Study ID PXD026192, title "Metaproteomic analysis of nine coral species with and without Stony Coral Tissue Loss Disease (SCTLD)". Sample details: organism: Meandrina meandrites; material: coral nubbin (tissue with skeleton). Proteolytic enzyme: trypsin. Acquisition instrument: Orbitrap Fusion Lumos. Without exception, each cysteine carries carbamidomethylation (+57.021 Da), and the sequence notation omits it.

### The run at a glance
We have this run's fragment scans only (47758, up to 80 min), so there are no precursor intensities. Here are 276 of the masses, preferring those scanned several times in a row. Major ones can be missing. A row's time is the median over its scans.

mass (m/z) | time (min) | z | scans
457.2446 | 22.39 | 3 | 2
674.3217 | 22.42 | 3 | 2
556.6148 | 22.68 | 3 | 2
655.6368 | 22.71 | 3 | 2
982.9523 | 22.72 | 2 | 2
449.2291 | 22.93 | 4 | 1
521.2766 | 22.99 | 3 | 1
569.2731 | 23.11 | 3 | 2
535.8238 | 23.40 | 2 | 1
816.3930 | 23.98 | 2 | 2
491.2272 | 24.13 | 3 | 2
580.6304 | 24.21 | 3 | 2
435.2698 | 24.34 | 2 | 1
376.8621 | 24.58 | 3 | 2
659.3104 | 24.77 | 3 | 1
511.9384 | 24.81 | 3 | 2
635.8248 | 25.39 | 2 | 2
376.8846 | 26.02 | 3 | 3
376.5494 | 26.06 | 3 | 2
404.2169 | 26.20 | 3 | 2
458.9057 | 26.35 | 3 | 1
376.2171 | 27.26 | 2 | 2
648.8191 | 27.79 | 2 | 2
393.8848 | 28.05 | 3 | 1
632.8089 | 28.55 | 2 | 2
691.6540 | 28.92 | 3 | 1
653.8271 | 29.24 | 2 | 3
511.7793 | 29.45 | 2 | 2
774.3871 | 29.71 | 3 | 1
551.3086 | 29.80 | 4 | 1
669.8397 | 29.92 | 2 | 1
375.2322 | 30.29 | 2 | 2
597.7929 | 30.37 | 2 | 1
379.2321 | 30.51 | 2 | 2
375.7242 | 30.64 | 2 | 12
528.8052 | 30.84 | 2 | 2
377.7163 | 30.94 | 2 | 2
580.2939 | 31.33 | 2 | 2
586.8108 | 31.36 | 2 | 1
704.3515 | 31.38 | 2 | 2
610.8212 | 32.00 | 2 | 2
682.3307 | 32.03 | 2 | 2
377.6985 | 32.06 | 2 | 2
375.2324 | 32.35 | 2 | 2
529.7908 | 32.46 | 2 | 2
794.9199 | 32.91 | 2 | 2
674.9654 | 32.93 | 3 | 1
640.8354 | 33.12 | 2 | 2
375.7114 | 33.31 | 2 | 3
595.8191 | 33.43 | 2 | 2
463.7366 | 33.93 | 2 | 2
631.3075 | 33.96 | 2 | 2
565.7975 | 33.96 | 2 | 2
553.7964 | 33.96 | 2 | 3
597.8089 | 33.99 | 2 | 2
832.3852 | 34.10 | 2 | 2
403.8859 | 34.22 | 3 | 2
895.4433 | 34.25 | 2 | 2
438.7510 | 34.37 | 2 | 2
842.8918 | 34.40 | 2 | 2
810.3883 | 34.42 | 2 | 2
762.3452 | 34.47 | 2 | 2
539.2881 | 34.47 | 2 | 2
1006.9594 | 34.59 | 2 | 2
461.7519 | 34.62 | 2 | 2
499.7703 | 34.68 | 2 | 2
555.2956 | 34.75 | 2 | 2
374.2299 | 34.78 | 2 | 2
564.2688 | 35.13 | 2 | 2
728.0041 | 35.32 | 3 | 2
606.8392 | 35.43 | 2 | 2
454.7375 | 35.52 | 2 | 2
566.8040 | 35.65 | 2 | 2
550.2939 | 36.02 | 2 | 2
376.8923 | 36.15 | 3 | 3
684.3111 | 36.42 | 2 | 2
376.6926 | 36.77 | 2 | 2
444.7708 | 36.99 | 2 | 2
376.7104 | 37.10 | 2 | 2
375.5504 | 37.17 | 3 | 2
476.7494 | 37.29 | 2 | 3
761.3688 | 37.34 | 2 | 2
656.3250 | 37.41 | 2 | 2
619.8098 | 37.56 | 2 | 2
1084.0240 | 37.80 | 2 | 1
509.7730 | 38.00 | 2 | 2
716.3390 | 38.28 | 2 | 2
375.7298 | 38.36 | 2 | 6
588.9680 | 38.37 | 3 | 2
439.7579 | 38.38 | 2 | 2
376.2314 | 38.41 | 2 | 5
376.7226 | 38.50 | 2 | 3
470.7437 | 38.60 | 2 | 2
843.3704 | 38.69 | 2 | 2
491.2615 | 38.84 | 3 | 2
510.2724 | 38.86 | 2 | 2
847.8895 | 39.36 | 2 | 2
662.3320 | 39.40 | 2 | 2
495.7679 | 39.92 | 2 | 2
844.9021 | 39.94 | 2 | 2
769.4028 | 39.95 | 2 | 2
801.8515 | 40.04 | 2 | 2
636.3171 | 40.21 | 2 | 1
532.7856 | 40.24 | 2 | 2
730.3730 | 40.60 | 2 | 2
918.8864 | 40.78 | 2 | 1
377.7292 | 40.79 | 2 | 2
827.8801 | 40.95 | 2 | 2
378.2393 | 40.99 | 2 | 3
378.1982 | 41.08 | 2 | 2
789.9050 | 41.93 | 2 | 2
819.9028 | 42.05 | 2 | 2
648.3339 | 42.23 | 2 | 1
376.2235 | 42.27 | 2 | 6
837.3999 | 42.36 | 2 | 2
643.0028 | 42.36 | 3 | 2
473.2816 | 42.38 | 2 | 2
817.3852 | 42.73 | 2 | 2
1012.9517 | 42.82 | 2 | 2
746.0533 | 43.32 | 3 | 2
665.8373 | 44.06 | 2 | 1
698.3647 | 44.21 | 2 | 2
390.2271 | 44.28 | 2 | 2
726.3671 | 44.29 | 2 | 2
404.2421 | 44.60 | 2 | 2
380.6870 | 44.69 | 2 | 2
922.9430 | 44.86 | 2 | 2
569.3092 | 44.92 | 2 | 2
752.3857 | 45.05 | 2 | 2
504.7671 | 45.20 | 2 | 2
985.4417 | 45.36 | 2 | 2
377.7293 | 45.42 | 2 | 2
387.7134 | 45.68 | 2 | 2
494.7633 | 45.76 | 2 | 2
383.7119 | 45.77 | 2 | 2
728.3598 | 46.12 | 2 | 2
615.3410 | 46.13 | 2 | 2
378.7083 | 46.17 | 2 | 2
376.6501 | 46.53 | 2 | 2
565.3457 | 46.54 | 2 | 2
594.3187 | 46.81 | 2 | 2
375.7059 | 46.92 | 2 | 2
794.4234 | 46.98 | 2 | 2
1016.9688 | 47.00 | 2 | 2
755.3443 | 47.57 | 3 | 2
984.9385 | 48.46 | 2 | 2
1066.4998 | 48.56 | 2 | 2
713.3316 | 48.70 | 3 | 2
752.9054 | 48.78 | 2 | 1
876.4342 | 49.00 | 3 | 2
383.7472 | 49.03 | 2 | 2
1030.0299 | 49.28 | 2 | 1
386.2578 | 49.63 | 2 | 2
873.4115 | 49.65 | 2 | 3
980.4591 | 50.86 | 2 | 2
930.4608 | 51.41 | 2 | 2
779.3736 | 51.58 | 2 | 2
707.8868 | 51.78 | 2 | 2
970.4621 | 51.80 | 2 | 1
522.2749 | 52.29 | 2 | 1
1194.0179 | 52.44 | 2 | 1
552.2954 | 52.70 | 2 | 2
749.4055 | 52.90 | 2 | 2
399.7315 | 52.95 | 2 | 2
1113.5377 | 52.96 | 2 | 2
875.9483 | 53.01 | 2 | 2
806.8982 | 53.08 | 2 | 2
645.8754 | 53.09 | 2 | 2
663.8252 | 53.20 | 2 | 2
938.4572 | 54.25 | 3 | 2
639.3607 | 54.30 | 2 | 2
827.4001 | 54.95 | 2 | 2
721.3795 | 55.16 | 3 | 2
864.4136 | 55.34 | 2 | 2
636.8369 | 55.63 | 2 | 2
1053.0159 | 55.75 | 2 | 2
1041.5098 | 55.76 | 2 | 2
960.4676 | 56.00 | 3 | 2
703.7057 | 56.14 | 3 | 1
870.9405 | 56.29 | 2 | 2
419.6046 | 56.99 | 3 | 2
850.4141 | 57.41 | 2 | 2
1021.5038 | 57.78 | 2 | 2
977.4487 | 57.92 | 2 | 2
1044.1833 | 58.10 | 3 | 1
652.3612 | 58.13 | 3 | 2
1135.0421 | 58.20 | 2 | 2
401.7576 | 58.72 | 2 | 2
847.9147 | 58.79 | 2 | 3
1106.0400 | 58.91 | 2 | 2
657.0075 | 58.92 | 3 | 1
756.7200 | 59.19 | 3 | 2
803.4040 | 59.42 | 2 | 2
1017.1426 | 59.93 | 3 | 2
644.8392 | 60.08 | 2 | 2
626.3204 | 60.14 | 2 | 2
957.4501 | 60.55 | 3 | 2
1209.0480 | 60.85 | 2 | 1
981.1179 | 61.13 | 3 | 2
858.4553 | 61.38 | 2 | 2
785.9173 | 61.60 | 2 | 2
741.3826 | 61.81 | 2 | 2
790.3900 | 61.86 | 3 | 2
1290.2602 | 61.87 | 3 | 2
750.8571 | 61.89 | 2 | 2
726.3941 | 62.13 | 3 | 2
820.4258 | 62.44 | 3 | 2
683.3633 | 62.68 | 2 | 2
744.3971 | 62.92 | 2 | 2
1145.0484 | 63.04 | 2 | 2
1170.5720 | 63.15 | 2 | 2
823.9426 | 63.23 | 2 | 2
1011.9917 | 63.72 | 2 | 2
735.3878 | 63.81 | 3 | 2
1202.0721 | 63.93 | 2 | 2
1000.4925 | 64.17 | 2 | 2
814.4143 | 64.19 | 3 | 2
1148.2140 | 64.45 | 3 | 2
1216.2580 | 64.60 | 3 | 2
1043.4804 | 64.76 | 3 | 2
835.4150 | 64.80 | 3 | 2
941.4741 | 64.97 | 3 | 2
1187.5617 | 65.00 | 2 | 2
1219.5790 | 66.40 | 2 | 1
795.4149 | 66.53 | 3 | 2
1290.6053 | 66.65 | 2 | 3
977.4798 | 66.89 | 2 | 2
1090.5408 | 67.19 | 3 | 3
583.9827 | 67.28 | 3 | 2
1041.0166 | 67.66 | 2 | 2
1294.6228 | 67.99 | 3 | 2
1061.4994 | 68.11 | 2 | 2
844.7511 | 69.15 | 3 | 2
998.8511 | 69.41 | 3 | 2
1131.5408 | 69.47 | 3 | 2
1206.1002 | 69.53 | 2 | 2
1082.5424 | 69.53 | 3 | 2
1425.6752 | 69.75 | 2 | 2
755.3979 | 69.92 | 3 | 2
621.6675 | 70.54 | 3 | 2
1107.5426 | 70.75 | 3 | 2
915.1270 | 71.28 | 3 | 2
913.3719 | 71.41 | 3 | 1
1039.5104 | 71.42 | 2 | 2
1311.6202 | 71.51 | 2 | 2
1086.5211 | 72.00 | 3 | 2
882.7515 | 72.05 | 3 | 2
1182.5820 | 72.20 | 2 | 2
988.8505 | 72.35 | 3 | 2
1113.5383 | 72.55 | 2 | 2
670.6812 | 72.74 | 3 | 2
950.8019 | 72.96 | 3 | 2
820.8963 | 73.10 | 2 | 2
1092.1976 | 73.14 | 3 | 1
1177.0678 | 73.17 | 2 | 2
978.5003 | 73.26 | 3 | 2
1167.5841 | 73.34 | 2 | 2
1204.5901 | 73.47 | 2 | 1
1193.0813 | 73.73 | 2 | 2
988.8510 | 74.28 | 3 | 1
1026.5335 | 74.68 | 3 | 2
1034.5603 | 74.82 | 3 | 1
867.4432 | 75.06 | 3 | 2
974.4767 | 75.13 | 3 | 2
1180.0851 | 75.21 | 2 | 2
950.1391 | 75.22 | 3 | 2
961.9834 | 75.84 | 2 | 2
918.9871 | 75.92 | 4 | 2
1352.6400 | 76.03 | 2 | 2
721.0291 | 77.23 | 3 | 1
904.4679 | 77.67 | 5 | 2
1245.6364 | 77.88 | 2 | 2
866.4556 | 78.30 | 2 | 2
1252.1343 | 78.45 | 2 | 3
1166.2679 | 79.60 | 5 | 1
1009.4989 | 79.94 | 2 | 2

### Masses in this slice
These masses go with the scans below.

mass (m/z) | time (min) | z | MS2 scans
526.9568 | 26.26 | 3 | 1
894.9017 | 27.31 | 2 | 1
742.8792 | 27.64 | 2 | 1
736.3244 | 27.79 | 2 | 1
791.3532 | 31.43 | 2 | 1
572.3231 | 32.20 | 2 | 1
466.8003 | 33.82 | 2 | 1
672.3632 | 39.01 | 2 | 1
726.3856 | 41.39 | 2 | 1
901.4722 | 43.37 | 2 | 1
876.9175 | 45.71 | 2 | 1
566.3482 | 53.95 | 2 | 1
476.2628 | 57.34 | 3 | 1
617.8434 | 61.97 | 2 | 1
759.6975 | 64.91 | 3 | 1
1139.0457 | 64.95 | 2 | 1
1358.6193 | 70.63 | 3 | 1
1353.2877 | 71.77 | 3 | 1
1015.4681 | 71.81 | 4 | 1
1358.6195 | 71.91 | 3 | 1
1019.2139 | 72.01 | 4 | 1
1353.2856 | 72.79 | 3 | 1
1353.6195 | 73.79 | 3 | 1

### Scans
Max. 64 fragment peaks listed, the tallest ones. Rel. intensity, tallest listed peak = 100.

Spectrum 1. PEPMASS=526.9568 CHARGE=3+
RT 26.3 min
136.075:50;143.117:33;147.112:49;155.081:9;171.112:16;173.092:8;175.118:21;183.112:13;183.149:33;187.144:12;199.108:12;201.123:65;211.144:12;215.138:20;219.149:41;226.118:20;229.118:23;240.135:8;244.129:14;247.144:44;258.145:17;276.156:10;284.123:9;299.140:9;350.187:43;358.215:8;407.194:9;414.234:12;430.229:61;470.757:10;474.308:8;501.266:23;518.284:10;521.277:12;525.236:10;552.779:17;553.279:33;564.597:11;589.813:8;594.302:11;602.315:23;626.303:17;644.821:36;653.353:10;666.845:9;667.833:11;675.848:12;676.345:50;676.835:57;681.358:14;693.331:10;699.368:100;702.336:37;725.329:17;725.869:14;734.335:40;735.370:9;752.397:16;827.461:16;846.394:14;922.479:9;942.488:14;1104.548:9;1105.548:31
Proposed sequence: KVFVYDKPTAPGEK
Conf.: 0.99
Lower-ranked matches: n/a
Fragment annotation: [(136.075, "immonium Y"), (147.112, "y1"), (155.081, "PG internal"), (171.112, "PT-CO internal"), (173.092, "TA internal"), (199.108, "PT internal"), (211.144, "b2-NH3"), (219.149, "VF-CO internal"), (226.118, "APG internal"), (244.129, "DK internal"), (247.144, "VF internal"), (258.145, "y2-H2O"), (276.156, "y2"), (284.123, "PGE internal"), (350.187, "y7^2"), (358.215, "b3-NH3"), (407.194, "YDK internal"), (414.234, "y8^2"), (430.229, "y4"), (474.308, "b4"), (501.266, "y5"), (521.277, "precursor-NH3^3"), (525.236, "FVYD internal"), (553.279, "y10^2"), (594.302, "y11-NH3^2"), (602.315, "y6"), (667.833, "y12-NH3^2"), (676.345, "y12^2"), (681.358, "y7-H2O"), (699.368, "y7"), (735.370, "b6-NH3"), (752.397, "b6"), (827.461, "y8"), (942.488, "y9"), (1105.548, "y10")]

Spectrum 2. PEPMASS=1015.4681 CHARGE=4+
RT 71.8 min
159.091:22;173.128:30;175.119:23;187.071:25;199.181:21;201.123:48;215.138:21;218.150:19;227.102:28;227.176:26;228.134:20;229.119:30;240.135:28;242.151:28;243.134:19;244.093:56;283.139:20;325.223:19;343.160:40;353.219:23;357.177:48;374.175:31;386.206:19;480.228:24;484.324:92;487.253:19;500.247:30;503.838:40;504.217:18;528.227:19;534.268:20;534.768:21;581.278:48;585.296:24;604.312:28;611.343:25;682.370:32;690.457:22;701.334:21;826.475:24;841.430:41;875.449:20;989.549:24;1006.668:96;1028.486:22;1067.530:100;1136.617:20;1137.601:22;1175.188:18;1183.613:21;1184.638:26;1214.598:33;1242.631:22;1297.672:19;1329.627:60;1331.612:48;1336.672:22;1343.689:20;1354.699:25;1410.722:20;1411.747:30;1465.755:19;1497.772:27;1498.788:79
Proposed sequence: SLGQNPTEAELQDM(+15.99)INEVDADGNGTIDFPEFLTMMAK at M+1
Conf.: 0.70
Lower-ranked matches: SLGQNPTEAELQDM(+15.99)INEVDADGN(+0.98)GTIDFPEFLTMMAK [0.10]; none of these [0.20]
Fragment annotation (top candidate): [(173.128, "a2"), (201.123, "b2"), (218.150, "y2"), (240.135, "b3-H2O"), (244.093, "ADG internal"), (343.160, "NEV internal"), (357.177, "LQD internal"), (386.206, "b4"), (480.228, "y4"), (487.253, "PEFL internal"), (500.247, "b5"), (528.227, "PTEAE internal"), (534.268, "y9^2"), (534.768, "y9^2 13C"), (581.278, "y5"), (841.430, "y7"), (1067.530, "y9"), (1214.598, "y10"), (1329.627, "y11")]

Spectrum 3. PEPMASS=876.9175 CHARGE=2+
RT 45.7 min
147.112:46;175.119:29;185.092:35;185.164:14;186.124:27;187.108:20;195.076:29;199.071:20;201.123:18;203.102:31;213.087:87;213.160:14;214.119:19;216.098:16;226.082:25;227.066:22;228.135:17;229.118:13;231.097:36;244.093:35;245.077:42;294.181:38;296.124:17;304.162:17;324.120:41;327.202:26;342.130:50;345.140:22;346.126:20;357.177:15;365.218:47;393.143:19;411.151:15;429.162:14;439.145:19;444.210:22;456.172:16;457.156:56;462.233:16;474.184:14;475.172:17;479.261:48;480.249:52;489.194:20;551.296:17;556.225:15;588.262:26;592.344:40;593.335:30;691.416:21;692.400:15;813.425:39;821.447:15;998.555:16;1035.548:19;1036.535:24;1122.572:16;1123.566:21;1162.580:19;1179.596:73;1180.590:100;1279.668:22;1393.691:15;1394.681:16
Proposed sequence: ETENVGSSQEVIN(+0.98)AFK
Conf.: 0.55
Lower-ranked matches: ETENVGSSQ(+0.98)EVINAFK [0.25]; ETEN(+0.98)VGSSQEVINAFK [0.05]
Fragment annotation (top candidate): [(147.112, "y1"), (185.164, "VI-CO internal"), (186.124, "NV-CO internal"), (201.123, "EV-CO internal"), (203.102, "a2"), (213.087, "b2-H2O"), (213.160, "VI internal"), (214.119, "NV internal"), (216.098, "SQ internal"), (226.082, "EN-H2O internal"), (229.118, "EV internal"), (231.097, "b2"), (244.093, "EN internal"), (294.181, "y2"), (342.130, "b3-H2O"), (345.140, "TEN internal"), (357.177, "QEV internal"), (365.218, "y3"), (444.210, "TENV internal"), (456.172, "b4-H2O"), (457.156, "b4-NH3"), (462.233, "y4-H2O"), (474.184, "b4"), (480.249, "y4"), (556.225, "b5-NH3"), (593.335, "y5"), (692.400, "y6"), (821.447, "y7"), (1036.535, "y9"), (1123.566, "y10"), (1162.580, "y11-H2O"), (1180.590, "y11"), (1279.668, "y12"), (1393.691, "y13")]

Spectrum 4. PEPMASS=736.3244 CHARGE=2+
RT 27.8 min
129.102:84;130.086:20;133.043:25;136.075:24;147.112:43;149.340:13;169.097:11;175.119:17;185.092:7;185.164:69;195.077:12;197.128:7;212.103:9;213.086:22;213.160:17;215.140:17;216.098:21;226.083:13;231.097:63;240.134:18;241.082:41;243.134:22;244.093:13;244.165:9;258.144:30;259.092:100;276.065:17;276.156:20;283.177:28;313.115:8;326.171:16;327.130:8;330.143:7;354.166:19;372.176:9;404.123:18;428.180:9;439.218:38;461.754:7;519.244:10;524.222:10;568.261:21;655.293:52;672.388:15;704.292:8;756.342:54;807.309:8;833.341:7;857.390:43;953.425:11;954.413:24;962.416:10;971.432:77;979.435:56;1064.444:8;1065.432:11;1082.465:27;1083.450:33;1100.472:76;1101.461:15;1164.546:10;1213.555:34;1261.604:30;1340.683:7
Proposed sequence: EELENTTSEYEK
Conf.: 0.99
Lower-ranked matches: n/a
Fragment annotation: [(129.102, "y1-H2O"), (130.086, "y1-NH3"), (136.075, "immonium Y"), (147.112, "y1"), (215.140, "EL-CO internal"), (216.098, "NT internal"), (226.083, "EN-H2O internal"), (231.097, "a2"), (241.082, "b2-H2O"), (243.134, "EL internal"), (244.093, "EN internal"), (258.144, "y2-H2O"), (259.092, "b2"), (276.156, "y2"), (354.166, "b3-H2O"), (372.176, "b3"), (439.218, "y3"), (568.261, "y4"), (655.293, "y5"), (756.342, "y6"), (857.390, "y7"), (953.425, "y8-H2O"), (954.413, "y8-NH3"), (971.432, "y8"), (1082.465, "y9-H2O"), (1083.450, "y9-NH3"), (1100.472, "y9"), (1213.555, "y10")]

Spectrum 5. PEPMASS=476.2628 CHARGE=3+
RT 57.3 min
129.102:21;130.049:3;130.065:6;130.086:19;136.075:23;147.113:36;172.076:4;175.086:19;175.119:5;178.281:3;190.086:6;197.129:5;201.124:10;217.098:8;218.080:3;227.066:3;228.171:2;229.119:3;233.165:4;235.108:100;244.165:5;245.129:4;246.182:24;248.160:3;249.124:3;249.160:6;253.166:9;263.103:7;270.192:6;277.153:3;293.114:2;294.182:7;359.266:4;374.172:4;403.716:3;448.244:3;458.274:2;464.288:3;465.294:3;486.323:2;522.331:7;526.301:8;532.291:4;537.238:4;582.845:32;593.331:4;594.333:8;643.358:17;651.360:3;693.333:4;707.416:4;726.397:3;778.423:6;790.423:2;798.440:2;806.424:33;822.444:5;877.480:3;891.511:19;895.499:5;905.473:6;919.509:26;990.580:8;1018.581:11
Proposed sequence: DFLRPFEYIVK
Conf.: 0.99
Lower-ranked matches: n/a
Fragment annotation: [(129.102, "y1-H2O"), (130.086, "y1-NH3"), (136.075, "immonium Y"), (147.113, "y1"), (228.171, "y2-H2O"), (235.108, "a2"), (245.129, "PF internal"), (246.182, "y2"), (249.160, "YI-CO internal"), (263.103, "b2"), (270.192, "LR internal"), (277.153, "YI internal"), (293.114, "EY internal"), (359.266, "y3"), (374.172, "PFE internal"), (448.244, "y7^2"), (522.331, "y4"), (526.301, "y8^2"), (532.291, "b4"), (537.238, "PFEY internal"), (582.845, "y9^2"), (798.440, "y6"), (877.480, "y7-H2O"), (895.499, "y7")]

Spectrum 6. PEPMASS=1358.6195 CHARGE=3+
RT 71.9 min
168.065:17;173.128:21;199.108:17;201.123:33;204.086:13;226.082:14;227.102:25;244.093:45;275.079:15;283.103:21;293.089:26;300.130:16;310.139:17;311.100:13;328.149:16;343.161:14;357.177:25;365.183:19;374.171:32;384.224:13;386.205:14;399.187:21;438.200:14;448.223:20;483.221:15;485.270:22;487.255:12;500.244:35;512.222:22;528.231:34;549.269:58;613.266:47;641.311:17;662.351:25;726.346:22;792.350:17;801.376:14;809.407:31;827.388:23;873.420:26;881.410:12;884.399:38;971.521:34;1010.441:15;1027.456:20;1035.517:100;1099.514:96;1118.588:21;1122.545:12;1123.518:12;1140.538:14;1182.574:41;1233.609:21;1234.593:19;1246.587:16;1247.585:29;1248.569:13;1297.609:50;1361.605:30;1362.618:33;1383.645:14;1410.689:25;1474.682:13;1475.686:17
Proposed sequence: SLGQNPTEAELQDMINEVDADGNGTIDFPEFLTM(+15.99)M(+15.99)AK
Conf.: 0.90
Lower-ranked matches: n/a
Fragment annotation: [(173.128, "a2"), (201.123, "b2"), (244.093, "ADG internal"), (300.130, "GQN internal"), (310.139, "PTE-H2O internal"), (328.149, "PTE internal"), (343.161, "NEV internal"), (357.177, "LQD internal"), (365.183, "y3"), (374.171, "FPE internal"), (386.205, "b4"), (399.187, "PTEA internal"), (448.223, "y4-CH4SO"), (483.221, "b5-NH3"), (487.255, "PEFL internal"), (500.244, "b5"), (512.222, "y4"), (528.231, "PTEAE internal"), (549.269, "y5-CH4SO"), (613.266, "y5"), (641.311, "PTEAEL internal"), (662.351, "y6-CH4SO"), (726.346, "y6"), (827.388, "b8"), (873.420, "y7"), (881.410, "b9-NH3"), (1010.441, "b10-NH3"), (1027.456, "b10"), (1035.517, "y9-CH4SO"), (1099.514, "y9"), (1122.545, "b11-H2O"), (1123.518, "b11-NH3"), (1140.538, "b11"), (1246.587, "y10"), (1297.609, "y11-CH4SO"), (1361.605, "y11"), (1362.618, "y11 13C"), (1383.645, "b13"), (1410.689, "y12-CH4SO"), (1474.682, "y12"), (1475.686, "y12 13C")]

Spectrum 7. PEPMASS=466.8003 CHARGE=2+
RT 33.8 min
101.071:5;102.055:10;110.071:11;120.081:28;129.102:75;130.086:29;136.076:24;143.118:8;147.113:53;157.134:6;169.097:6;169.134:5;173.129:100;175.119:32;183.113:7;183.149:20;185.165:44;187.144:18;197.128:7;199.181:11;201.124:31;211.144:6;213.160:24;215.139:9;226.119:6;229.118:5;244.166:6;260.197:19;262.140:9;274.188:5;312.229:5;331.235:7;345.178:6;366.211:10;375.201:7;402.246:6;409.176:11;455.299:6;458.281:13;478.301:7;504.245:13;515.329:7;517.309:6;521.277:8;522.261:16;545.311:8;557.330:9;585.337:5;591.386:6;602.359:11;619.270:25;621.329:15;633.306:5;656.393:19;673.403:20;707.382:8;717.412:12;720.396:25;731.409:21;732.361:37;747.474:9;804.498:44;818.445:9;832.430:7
Proposed sequence: KGGVLFALK
Conf.: 0.99
Lower-ranked matches: n/a
Fragment annotation: [(120.081, "immonium F"), (129.102, "y1-H2O"), (130.086, "y1-NH3"), (147.113, "y1"), (169.097, "b2-NH3"), (226.119, "b3-NH3"), (260.197, "y2"), (331.235, "y3"), (455.299, "b5"), (458.281, "precursor-NH3^2"), (478.301, "y4"), (585.337, "b6-NH3"), (591.386, "y5"), (602.359, "b6"), (673.403, "b7"), (747.474, "y7"), (804.498, "y8")]

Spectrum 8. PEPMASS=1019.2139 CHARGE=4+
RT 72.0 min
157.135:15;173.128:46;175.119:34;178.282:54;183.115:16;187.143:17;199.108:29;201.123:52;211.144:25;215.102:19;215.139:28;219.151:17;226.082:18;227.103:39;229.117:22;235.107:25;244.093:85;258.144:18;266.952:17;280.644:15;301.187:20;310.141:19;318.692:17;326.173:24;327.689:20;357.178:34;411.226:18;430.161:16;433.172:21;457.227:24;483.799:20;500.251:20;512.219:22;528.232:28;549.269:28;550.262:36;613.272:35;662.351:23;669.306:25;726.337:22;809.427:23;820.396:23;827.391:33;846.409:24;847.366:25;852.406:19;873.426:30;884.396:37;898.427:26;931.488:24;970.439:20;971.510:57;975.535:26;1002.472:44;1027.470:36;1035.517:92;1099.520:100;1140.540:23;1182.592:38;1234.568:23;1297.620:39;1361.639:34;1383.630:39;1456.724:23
The same neutral mass as scan 6, at another charge and at about the same time. The peaks in common include that scan's b8, b10, b11, b13, y4, y5, y7 and y9.
Proposed sequence: SLGQNPTEAELQDMINEVDADGNGTIDFPEFLTM(+15.99)M(+15.99)AK
Conf.: 0.90
Lower-ranked matches: n/a
Fragment annotation: [(173.128, "a2"), (183.115, "b2-H2O"), (201.123, "b2"), (244.093, "ADG internal"), (258.144, "b3"), (301.187, "y3-CH4SO"), (357.178, "LQD internal"), (500.251, "b5"), (512.219, "y4"), (528.232, "PTEAE internal"), (549.269, "y5-CH4SO"), (550.262, "y9^2"), (613.272, "y5"), (662.351, "y6-CH4SO"), (809.427, "y7-CH4SO"), (827.391, "b8"), (873.426, "y7"), (898.427, "b9"), (1002.472, "y8"), (1027.470, "b10"), (1035.517, "y9-CH4SO"), (1099.520, "y9"), (1140.540, "b11"), (1182.592, "y10-CH4SO"), (1297.620, "y11-CH4SO"), (1383.630, "b13")]

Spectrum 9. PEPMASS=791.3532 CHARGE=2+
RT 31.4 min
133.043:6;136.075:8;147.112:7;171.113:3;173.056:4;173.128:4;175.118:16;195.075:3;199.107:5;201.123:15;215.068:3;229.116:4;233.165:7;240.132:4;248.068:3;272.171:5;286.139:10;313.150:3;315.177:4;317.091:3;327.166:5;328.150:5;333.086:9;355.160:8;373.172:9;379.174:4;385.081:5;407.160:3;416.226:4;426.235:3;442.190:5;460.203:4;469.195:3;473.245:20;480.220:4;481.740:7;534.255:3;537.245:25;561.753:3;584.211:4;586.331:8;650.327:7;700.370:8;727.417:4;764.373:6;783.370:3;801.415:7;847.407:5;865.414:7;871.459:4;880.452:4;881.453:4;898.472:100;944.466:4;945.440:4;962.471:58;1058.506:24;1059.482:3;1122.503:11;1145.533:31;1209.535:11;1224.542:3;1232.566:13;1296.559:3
Proposed sequence: GN(+0.98)LSSCPTNLGTGM(+15.99)R
Conf.: 0.98
Lower-ranked matches: n/a
Fragment annotation: [(133.043, "immonium C(cam)"), (173.056, "b2"), (175.118, "y1"), (286.139, "b3"), (313.150, "PTN internal"), (315.177, "y3-CH4SO"), (355.160, "b4-H2O"), (373.172, "b4"), (379.174, "y3"), (416.226, "y4-CH4SO"), (426.235, "PTNL internal"), (442.190, "b5-H2O"), (460.203, "b5"), (473.245, "y5-CH4SO"), (480.220, "y4"), (481.740, "y9^2"), (537.245, "y5"), (561.753, "y10^2"), (586.331, "y6-CH4SO"), (650.327, "y6"), (700.370, "y7-CH4SO"), (764.373, "y7"), (801.415, "y8-CH4SO"), (847.407, "y8-H2O"), (865.414, "y8"), (898.472, "y9-CH4SO"), (944.466, "y9-H2O"), (945.440, "y9-NH3"), (962.471, "y9"), (1058.506, "y10-CH4SO"), (1122.503, "y10"), (1145.533, "y11-CH4SO"), (1209.535, "y11"), (1232.566, "y12-CH4SO"), (1296.559, "y12")]

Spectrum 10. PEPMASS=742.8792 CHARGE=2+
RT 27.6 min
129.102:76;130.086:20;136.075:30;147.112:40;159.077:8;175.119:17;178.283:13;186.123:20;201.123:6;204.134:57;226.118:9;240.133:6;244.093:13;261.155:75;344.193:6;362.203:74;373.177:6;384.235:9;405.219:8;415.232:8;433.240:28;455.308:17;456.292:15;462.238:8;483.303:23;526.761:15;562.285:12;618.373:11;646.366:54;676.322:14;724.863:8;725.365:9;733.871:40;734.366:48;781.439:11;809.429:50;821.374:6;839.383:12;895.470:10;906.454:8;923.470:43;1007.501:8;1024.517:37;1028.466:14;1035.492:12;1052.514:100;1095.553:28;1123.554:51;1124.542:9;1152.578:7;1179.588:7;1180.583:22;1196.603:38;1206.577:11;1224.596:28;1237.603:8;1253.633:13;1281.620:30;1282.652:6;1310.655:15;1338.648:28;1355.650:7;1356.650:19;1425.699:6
Proposed sequence: RINVYYNEATGGK
Conf.: 0.99
Lower-ranked matches: n/a
Fragment annotation: [(129.102, "y1-H2O"), (130.086, "y1-NH3"), (136.075, "immonium Y"), (147.112, "y1"), (159.077, "TG internal"), (186.123, "y2-H2O"), (204.134, "y2"), (244.093, "NE internal"), (261.155, "y3"), (344.193, "y4-H2O"), (362.203, "y4"), (384.235, "b3"), (405.219, "b6^2"), (415.232, "y5-H2O"), (433.240, "y5"), (455.308, "a4"), (462.238, "b7^2"), (483.303, "b4"), (526.761, "b8^2"), (562.285, "y6"), (618.373, "a5"), (646.366, "b5"), (676.322, "y7"), (733.871, "precursor-H2O^2"), (734.366, "precursor-NH3^2"), (781.439, "a6"), (809.429, "b6"), (821.374, "y8-H2O"), (839.383, "y8"), (906.454, "b7-NH3"), (923.470, "b7"), (1024.517, "a8"), (1035.492, "b8-NH3"), (1052.514, "b8"), (1095.553, "a9"), (1123.554, "b9"), (1196.603, "a10"), (1206.577, "b10-H2O"), (1224.596, "b10"), (1253.633, "a11"), (1281.620, "b11"), (1338.648, "b12")]

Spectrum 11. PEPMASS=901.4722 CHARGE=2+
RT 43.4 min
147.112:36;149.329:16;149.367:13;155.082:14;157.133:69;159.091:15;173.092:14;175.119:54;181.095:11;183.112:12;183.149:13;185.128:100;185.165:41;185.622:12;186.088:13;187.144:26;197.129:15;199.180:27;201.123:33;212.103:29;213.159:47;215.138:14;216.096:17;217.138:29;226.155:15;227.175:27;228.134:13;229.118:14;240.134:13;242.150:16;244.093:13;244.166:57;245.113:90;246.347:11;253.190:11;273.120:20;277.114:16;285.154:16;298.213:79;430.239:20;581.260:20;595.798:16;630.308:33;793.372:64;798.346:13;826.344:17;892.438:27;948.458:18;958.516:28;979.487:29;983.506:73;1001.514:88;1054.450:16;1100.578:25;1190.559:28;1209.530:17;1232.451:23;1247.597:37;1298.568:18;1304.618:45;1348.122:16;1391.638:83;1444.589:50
Proposed sequence: AIIISGGPNSVYAEDAPK
Conf.: 0.99
Lower-ranked matches: n/a
Fragment annotation: [(147.112, "y1"), (157.133, "a2"), (185.128, "b2"), (212.103, "GGP internal"), (226.155, "y2-H2O"), (244.166, "y2"), (298.213, "b3"), (630.308, "y6"), (793.372, "y7"), (892.438, "y8"), (1190.559, "y11"), (1247.597, "y12"), (1304.618, "y13"), (1391.638, "y14")]

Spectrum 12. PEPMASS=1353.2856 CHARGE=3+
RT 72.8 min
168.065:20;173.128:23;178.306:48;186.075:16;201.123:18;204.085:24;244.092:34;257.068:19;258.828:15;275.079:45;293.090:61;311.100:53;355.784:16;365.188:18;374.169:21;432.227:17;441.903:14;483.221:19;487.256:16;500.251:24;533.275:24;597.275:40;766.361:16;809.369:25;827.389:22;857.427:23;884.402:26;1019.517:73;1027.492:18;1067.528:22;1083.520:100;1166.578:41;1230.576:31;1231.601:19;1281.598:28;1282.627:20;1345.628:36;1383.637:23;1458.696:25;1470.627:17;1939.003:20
Compared with scan 8, this peptide measures about 15.99 Da lighter. The peaks in common include that scan's b2, b5, b8 and b13. Moved by the same mass: that scan's y5 to 597.275, y7 to 857.427, y9 to 1083.520.
Proposed sequence: SLGQNPTEAELQDMINEVDADGNGTIDFPEFLTMM(+15.99)AK
Conf.: 0.80
Lower-ranked matches: SLGQNPTEAELQDMINEVDADGNGTIDFPEFLTM(+15.99)MAK [0.10]
Fragment annotation (top candidate): [(173.128, "a2"), (201.123, "b2"), (244.092, "ADG internal"), (365.188, "y3"), (374.169, "FPE internal"), (432.227, "y4-CH4SO"), (483.221, "b5-NH3"), (487.256, "PEFL internal"), (500.251, "b5"), (533.275, "y5-CH4SO"), (597.275, "y5"), (809.369, "b8-H2O"), (827.389, "b8"), (857.427, "y7"), (1019.517, "y9-CH4SO"), (1083.520, "y9"), (1230.576, "y10"), (1345.628, "y11"), (1383.637, "b13"), (1458.696, "y12")]

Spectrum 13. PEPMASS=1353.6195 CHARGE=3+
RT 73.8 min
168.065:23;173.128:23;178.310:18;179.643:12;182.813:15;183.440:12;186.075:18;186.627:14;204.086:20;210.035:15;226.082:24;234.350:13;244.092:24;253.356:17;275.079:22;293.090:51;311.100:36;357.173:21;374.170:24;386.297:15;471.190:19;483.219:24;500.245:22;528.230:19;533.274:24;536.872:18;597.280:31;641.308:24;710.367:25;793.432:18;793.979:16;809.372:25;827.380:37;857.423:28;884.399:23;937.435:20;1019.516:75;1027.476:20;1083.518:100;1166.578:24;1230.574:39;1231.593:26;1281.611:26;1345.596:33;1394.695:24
Proposed sequence: SLGQNPTEAELQDMINEVDADGNGTIDFPEFLTM(+15.99)MAK at M+1
Conf.: 0.40
Lower-ranked matches: SLGQNPTEAELQDMINEVDADGNGTIDFPEFLTMM(+15.99)AK at M+1 [0.35]; SLGQNPTEAELQDMINEVDADGN(+0.98)GTIDFPEFLTM(+15.99)MAK [0.10]; none of these [0.15]
Fragment annotation (top candidate): [(173.128, "a2"), (244.092, "ADG internal"), (357.173, "LQD internal"), (374.170, "FPE internal"), (483.219, "b5-NH3"), (500.245, "b5"), (528.230, "PTEAE internal"), (533.274, "y5-CH4SO"), (597.280, "y5"), (641.308, "PTEAEL internal"), (710.367, "y6"), (809.372, "b8-H2O"), (827.380, "b8"), (857.423, "y7"), (1019.516, "y9-CH4SO"), (1027.476, "b10"), (1083.518, "y9"), (1230.574, "y10"), (1281.611, "y11-CH4SO"), (1345.596, "y11"), (1394.695, "y12-CH4SO")]

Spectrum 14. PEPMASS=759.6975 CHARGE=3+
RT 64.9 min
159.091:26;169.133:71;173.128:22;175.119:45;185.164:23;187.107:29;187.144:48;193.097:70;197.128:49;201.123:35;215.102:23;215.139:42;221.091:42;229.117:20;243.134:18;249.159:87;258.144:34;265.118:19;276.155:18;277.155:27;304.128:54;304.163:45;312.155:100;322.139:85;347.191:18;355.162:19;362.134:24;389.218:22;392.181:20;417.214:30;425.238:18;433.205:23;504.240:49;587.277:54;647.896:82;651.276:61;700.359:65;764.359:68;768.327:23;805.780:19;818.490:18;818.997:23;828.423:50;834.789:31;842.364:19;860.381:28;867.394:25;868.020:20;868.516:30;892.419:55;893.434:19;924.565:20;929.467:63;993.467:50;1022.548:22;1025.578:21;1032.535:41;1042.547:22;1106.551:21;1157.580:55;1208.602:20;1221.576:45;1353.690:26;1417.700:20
Proposed sequence: LYDTYGFPVDLTQLM(+15.99)AEER
Conf.: 0.99
Lower-ranked matches: n/a
Fragment annotation: [(175.119, "y1"), (249.159, "a2"), (277.155, "b2"), (304.128, "TYG-H2O internal"), (304.163, "y2"), (312.155, "PVD internal"), (322.139, "TYG internal"), (392.181, "b3"), (425.238, "PVDL internal"), (433.205, "y3"), (504.240, "y4"), (587.277, "y5-CH4SO"), (651.276, "y5"), (700.359, "y6-CH4SO"), (764.359, "y6"), (828.423, "y7-CH4SO"), (842.364, "b7-H2O"), (860.381, "b7"), (892.419, "y7"), (929.467, "y8-CH4SO"), (993.467, "y8"), (1042.547, "y9-CH4SO"), (1106.551, "y9"), (1157.580, "y10-CH4SO"), (1221.576, "y10"), (1417.700, "y12")]

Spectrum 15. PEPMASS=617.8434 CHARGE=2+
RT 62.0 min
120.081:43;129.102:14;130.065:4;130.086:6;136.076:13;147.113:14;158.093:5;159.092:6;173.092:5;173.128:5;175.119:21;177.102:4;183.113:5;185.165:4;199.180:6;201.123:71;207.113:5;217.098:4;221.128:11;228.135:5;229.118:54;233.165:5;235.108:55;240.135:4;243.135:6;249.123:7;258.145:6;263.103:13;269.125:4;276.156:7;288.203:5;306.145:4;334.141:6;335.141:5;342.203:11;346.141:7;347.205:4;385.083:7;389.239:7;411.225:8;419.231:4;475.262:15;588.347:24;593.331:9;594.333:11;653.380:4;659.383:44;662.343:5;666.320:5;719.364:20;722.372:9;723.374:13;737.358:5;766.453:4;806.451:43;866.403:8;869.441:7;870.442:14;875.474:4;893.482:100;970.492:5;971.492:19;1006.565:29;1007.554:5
Proposed sequence: DLLSFAIQTAR
Conf.: 0.99
Lower-ranked matches: n/a
Fragment annotation: [(120.081, "immonium F"), (158.093, "y1-NH3"), (173.092, "TA internal"), (175.119, "y1"), (201.123, "a2"), (207.113, "SF-CO internal"), (217.098, "SF-H2O internal"), (229.118, "b2"), (235.108, "SF internal"), (306.145, "SFA internal"), (342.203, "b3"), (347.205, "y3"), (411.225, "b4-H2O"), (419.231, "LSFA internal"), (475.262, "y4"), (588.347, "y5"), (659.383, "y6"), (806.451, "y7"), (875.474, "y8-H2O"), (893.482, "y8"), (1006.565, "y9")]

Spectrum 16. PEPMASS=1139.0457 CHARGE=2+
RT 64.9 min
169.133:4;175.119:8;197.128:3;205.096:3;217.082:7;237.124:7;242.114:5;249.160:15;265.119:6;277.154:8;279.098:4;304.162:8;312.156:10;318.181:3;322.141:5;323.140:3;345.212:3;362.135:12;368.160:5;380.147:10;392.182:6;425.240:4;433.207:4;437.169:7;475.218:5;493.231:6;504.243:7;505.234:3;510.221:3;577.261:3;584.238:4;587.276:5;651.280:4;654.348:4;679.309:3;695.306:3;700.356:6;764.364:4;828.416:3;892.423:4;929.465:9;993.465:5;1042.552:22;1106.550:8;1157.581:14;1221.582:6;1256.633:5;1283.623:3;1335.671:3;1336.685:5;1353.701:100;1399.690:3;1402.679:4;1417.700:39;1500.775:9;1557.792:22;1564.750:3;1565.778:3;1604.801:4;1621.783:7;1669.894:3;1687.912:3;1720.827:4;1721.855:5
Same neutral mass as scan 14, at another charge and at about the same time. Shared peaks include scan 14's y4, y5, y6, y7, y8, y9, y10 and y12.
Proposed sequence: LYDTYGFPVDLTQLM(+15.99)AEER
Conf.: 0.99
Lower-ranked matches: n/a
Fragment annotation: [(175.119, "y1"), (249.160, "a2"), (277.154, "b2"), (304.162, "y2"), (312.156, "PVD internal"), (322.141, "TYG internal"), (362.135, "YDT-H2O internal"), (368.160, "YGF internal"), (380.147, "YDT internal"), (392.182, "b3"), (425.240, "PVDL internal"), (433.207, "y3"), (437.169, "DTYG internal"), (475.218, "b4-H2O"), (493.231, "b4"), (504.243, "y4"), (587.276, "y5-CH4SO"), (651.280, "y5"), (654.348, "PVDLTQ internal"), (695.306, "b6-H2O"), (700.356, "y12-H2O^2"), (764.364, "y6"), (828.416, "y7-CH4SO"), (892.423, "y7"), (929.465, "y8-CH4SO"), (993.465, "y8"), (1042.552, "y9-CH4SO"), (1106.550, "y9"), (1157.581, "y10-CH4SO"), (1221.582, "y10"), (1353.701, "y12-CH4SO"), (1399.690, "y12-H2O"), (1417.700, "y12"), (1500.775, "y13-CH4SO"), (1557.792, "y14-CH4SO"), (1564.750, "y13"), (1621.783, "y14")]

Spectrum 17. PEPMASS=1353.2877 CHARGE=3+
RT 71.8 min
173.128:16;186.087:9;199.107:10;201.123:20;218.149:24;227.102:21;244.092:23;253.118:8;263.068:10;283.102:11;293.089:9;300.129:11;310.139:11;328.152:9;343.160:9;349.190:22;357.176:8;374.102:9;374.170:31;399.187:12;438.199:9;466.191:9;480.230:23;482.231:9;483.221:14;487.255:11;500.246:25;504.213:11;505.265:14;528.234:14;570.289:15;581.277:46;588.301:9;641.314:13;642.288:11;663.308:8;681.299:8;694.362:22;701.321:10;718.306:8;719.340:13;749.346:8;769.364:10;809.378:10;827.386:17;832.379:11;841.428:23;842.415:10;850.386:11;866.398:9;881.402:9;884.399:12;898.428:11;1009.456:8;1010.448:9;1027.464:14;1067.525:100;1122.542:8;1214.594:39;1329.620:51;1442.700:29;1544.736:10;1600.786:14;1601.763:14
Against scan 8, the neutral mass is about 15.99 Da lighter. Shared peaks include that scan's b2, b5, b8, b9 and b10.
Proposed sequence: SLGQNPTEAELQDM(+15.99)INEVDADGNGTIDFPEFLTMMAK
Conf.: 0.90
Lower-ranked matches: n/a
Fragment annotation: [(173.128, "a2"), (186.087, "GQ internal"), (199.107, "PT internal"), (201.123, "b2"), (218.149, "y2"), (227.102, "PE internal"), (244.092, "QD internal"), (263.068, "DM(+15.99) internal"), (300.129, "GQN internal"), (310.139, "PTE-H2O internal"), (328.152, "PTE internal"), (343.160, "NEV internal"), (349.190, "y3"), (357.176, "LQD internal"), (374.170, "FPE internal"), (399.187, "PTEA internal"), (480.230, "y4"), (482.231, "b5-H2O"), (483.221, "b5-NH3"), (487.255, "PEFL internal"), (500.246, "b5"), (504.213, "LQDM(+15.99) internal"), (581.277, "y5"), (588.301, "PEFLT internal"), (641.314, "PTEAEL internal"), (694.362, "y6"), (719.340, "PEFLTM internal"), (809.378, "b8-H2O"), (827.386, "b8"), (841.428, "y7"), (881.402, "b9-NH3"), (898.428, "b9"), (1009.456, "b10-H2O"), (1010.448, "b10-NH3"), (1027.464, "b10"), (1067.525, "y9"), (1122.542, "b11-H2O"), (1214.594, "y10"), (1329.620, "y11"), (1442.700, "y12"), (1600.786, "y14")]

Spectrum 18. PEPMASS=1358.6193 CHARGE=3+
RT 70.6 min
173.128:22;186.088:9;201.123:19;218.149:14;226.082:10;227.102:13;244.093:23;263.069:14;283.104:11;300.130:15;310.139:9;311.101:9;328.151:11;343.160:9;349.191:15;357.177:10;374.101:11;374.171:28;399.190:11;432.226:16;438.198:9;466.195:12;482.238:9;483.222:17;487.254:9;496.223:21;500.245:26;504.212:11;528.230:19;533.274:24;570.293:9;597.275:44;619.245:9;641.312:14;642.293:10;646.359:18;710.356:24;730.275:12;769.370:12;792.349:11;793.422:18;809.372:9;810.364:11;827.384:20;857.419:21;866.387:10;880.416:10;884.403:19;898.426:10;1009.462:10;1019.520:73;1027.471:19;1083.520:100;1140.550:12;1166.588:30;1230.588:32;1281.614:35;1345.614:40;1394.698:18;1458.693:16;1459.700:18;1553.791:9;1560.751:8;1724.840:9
Same precursor as scan 6. A modification may sit on another residue here, which would move the fragments between the two sites. The peaks in common include scan 6's b2, b5, b8, b10 and b11.
Proposed sequence: SLGQNPTEAELQDM(+15.99)INEVDADGNGTIDFPEFLTM(+15.99)MAK
Conf.: 0.85
Lower-ranked matches: SLGQNPTEAELQDM(+15.99)INEVDADGNGTIDFPEFLTMM(+15.99)AK [0.05]
Fragment annotation (top candidate): [(173.128, "a2"), (186.088, "GQ internal"), (201.123, "b2"), (218.149, "y2"), (227.102, "PE internal"), (244.093, "QD internal"), (263.069, "DM(+15.99) internal"), (300.130, "GQN internal"), (310.139, "PTE-H2O internal"), (328.151, "PTE internal"), (343.160, "NEV internal"), (349.191, "y3"), (357.177, "LQD internal"), (374.171, "FPE internal"), (399.190, "PTEA internal"), (432.226, "y4-CH4SO"), (482.238, "b5-H2O"), (483.222, "b5-NH3"), (487.254, "PEFL internal"), (496.223, "y4"), (500.245, "b5"), (504.212, "LQDM(+15.99) internal"), (528.230, "PTEAE internal"), (533.274, "y5-CH4SO"), (597.275, "y5"), (641.312, "PTEAEL internal"), (646.359, "y6-CH4SO"), (710.356, "y6"), (793.422, "y7-CH4SO"), (809.372, "b8-H2O"), (810.364, "b8-NH3"), (827.384, "b8"), (857.419, "y7"), (880.416, "b9-H2O"), (898.426, "b9"), (1009.462, "b10-H2O"), (1019.520, "y9-CH4SO"), (1027.471, "b10"), (1083.520, "y9"), (1140.550, "b11"), (1166.588, "y10-CH4SO"), (1230.588, "y10"), (1281.614, "y11-CH4SO"), (1345.614, "y11"), (1394.698, "y12-CH4SO"), (1458.693, "y12"), (1459.700, "y12 13C")]

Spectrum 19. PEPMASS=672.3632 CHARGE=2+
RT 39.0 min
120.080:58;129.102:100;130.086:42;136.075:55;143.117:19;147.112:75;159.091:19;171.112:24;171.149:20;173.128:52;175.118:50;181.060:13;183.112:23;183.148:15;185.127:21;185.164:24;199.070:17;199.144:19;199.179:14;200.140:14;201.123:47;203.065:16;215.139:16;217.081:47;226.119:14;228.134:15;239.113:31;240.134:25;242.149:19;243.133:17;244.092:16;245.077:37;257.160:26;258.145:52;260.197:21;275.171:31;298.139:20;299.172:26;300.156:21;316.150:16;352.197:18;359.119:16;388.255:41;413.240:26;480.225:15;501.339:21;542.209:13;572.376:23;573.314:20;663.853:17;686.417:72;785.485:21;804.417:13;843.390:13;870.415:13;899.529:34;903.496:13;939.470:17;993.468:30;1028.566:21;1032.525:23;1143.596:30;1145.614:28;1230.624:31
Proposed sequence: LSDENVNALIQK
Conf.: 0.99
Lower-ranked matches: n/a
Fragment annotation: [(129.102, "y1-H2O"), (130.086, "y1-NH3"), (147.112, "y1"), (173.128, "a2"), (183.112, "b2-H2O"), (201.123, "b2"), (257.160, "y2-H2O"), (258.145, "y2-NH3"), (275.171, "y2"), (298.139, "b3-H2O"), (299.172, "NAL internal"), (316.150, "b3"), (359.119, "DEN internal"), (388.255, "y3"), (501.339, "y4"), (542.209, "b5-NH3"), (572.376, "y5"), (663.853, "precursor-NH3^2"), (686.417, "y6"), (785.485, "y7"), (899.529, "y8"), (1028.566, "y9"), (1143.596, "y10"), (1230.624, "y11")]

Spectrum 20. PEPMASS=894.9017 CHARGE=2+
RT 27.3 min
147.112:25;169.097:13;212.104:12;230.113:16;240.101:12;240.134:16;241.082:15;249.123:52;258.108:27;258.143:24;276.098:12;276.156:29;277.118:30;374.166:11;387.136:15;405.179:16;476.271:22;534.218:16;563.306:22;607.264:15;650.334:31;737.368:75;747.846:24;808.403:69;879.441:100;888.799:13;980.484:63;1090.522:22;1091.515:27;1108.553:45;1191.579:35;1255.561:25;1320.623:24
Proposed sequence: FEQEM(+15.99)QTAASSSSLEK
Conf.: 0.99
Lower-ranked matches: n/a
Fragment annotation: [(147.112, "y1"), (212.104, "QT-H2O internal"), (230.113, "QT internal"), (249.123, "a2"), (258.108, "EQ internal"), (258.143, "y2-H2O"), (276.098, "M(+15.99)Q internal"), (276.156, "y2"), (277.118, "b2"), (405.179, "b3"), (476.271, "y4"), (534.218, "b4"), (563.306, "y5"), (650.334, "y6"), (737.368, "y7"), (747.846, "y14-H2O^2"), (808.403, "y8"), (879.441, "y9"), (980.484, "y10"), (1090.522, "y11-H2O"), (1091.515, "y11-NH3"), (1108.553, "y11"), (1191.579, "y12-CH4SO"), (1320.623, "y13-CH4SO")]

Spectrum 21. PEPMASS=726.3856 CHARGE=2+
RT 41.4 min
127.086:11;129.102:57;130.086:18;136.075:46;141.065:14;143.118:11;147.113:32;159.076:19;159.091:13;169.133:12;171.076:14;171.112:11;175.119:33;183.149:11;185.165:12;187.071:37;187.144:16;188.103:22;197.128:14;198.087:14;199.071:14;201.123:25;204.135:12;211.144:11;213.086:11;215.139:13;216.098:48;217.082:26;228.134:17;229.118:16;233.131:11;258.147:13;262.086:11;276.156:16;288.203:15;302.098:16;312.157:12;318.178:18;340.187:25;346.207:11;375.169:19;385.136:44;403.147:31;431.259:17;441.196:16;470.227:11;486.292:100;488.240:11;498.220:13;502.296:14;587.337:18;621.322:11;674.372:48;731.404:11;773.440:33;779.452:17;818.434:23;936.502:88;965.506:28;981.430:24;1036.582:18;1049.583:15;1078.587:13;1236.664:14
Proposed sequence: KNMLFSGTNIAAGK
Conf.: 0.95
Lower-ranked matches: n/a
Fragment annotation: [(129.102, "y1-H2O"), (130.086, "y1-NH3"), (147.113, "y1"), (204.135, "y2"), (258.147, "y3-NH3"), (346.207, "y4"), (488.240, "b9-H2O^2"), (731.404, "y8"), (818.434, "y9"), (965.506, "y10"), (1078.587, "y11")]

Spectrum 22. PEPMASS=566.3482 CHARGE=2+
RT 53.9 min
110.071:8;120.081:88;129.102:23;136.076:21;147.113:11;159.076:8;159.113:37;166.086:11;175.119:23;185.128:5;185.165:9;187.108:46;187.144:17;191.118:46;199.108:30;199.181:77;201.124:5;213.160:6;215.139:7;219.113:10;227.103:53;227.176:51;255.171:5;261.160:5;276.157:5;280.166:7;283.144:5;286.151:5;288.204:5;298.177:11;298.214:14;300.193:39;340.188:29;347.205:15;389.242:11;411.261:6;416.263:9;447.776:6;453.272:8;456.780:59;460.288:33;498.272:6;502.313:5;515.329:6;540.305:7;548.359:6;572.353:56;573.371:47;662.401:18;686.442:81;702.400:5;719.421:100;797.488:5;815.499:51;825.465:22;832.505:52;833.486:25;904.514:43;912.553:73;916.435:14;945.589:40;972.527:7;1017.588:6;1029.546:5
Proposed sequence: LLAFPSIIEK at M+1
Conf.: 0.75
Lower-ranked matches: none of these [0.25]
Fragment annotation: [(120.081, "immonium F"), (129.102, "y1-H2O"), (147.113, "y1"), (199.181, "a2"), (227.176, "b2"), (276.157, "y2"), (280.166, "PSI-H2O internal"), (298.177, "PSI internal"), (298.214, "b3"), (389.242, "y3"), (411.261, "PSII internal"), (540.305, "PSIIE internal"), (833.486, "y7"), (904.514, "y8"), (1017.588, "y9")]

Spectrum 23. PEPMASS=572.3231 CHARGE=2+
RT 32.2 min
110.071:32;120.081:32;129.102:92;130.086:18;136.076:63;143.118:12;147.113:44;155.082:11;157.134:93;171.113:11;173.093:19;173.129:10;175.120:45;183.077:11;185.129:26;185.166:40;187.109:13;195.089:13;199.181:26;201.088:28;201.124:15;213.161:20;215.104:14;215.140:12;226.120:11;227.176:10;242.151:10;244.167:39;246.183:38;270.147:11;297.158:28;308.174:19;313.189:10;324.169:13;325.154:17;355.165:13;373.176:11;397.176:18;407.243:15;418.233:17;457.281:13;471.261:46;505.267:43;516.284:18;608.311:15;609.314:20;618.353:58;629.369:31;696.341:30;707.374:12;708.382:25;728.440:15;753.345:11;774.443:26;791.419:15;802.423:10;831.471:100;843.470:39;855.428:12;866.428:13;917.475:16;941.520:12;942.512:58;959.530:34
Proposed sequence: AIQGGVLSGDVK
Conf.: 0.99
Lower-ranked matches: n/a
Fragment annotation: [(129.102, "y1-H2O"), (130.086, "y1-NH3"), (147.113, "y1"), (157.134, "a2"), (185.129, "b2"), (246.183, "y2"), (313.189, "b3"), (373.176, "LSGD internal"), (418.233, "y4"), (471.261, "y10-H2O^2"), (505.267, "y5"), (618.353, "y6"), (774.443, "y8"), (831.471, "y9"), (941.520, "y10-H2O"), (942.512, "y10-NH3"), (959.530, "y10")]

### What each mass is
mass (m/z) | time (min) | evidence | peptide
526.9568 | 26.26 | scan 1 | KVFVYDKPTAPGEK
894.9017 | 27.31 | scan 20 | FEQEM(+15.99)QTAASSSSLEK
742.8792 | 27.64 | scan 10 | RINVYYNEATGGK
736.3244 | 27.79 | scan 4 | EELENTTSEYEK
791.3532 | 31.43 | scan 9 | GN(+0.98)LSSCPTNLGTGM(+15.99)R
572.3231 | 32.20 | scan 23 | AIQGGVLSGDVK
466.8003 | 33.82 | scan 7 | KGGVLFALK
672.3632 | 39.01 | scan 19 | LSDENVNALIQK
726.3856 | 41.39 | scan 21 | KNMLFSGTNIAAGK
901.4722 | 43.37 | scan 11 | AIIISGGPNSVYAEDAPK
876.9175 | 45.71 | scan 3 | ETENVGSSQEVIN(+0.98)AFK (site uncertain)
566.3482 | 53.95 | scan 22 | LLAFPSIIEK at M+1 (uncertain)
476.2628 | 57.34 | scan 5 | DFLRPFEYIVK
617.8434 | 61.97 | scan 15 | DLLSFAIQTAR
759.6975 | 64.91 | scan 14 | LYDTYGFPVDLTQLM(+15.99)AEER
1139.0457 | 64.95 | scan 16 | LYDTYGFPVDLTQLM(+15.99)AEER
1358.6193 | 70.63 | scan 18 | SLGQNPTEAELQDM(+15.99)INEVDADGNGTIDFPEFLTM(+15.99)MAK (site uncertain)
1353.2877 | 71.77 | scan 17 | SLGQNPTEAELQDM(+15.99)INEVDADGNGTIDFPEFLTMMAK
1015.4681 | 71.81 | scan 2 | SLGQNPTEAELQDM(+15.99)INEVDADGNGTIDFPEFLTMMAK at M+1 (uncertain)
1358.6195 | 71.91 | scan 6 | SLGQNPTEAELQDMINEVDADGNGTIDFPEFLTM(+15.99)M(+15.99)AK
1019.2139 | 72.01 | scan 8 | SLGQNPTEAELQDMINEVDADGNGTIDFPEFLTM(+15.99)M(+15.99)AK
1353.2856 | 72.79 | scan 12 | SLGQNPTEAELQDMINEVDADGNGTIDFPEFLTMM(+15.99)AK (site uncertain)
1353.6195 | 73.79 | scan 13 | SLGQNPTEAELQDMINEVDADGNGTIDFPEFLTM(+15.99)MAK at M+1 (modification uncertain)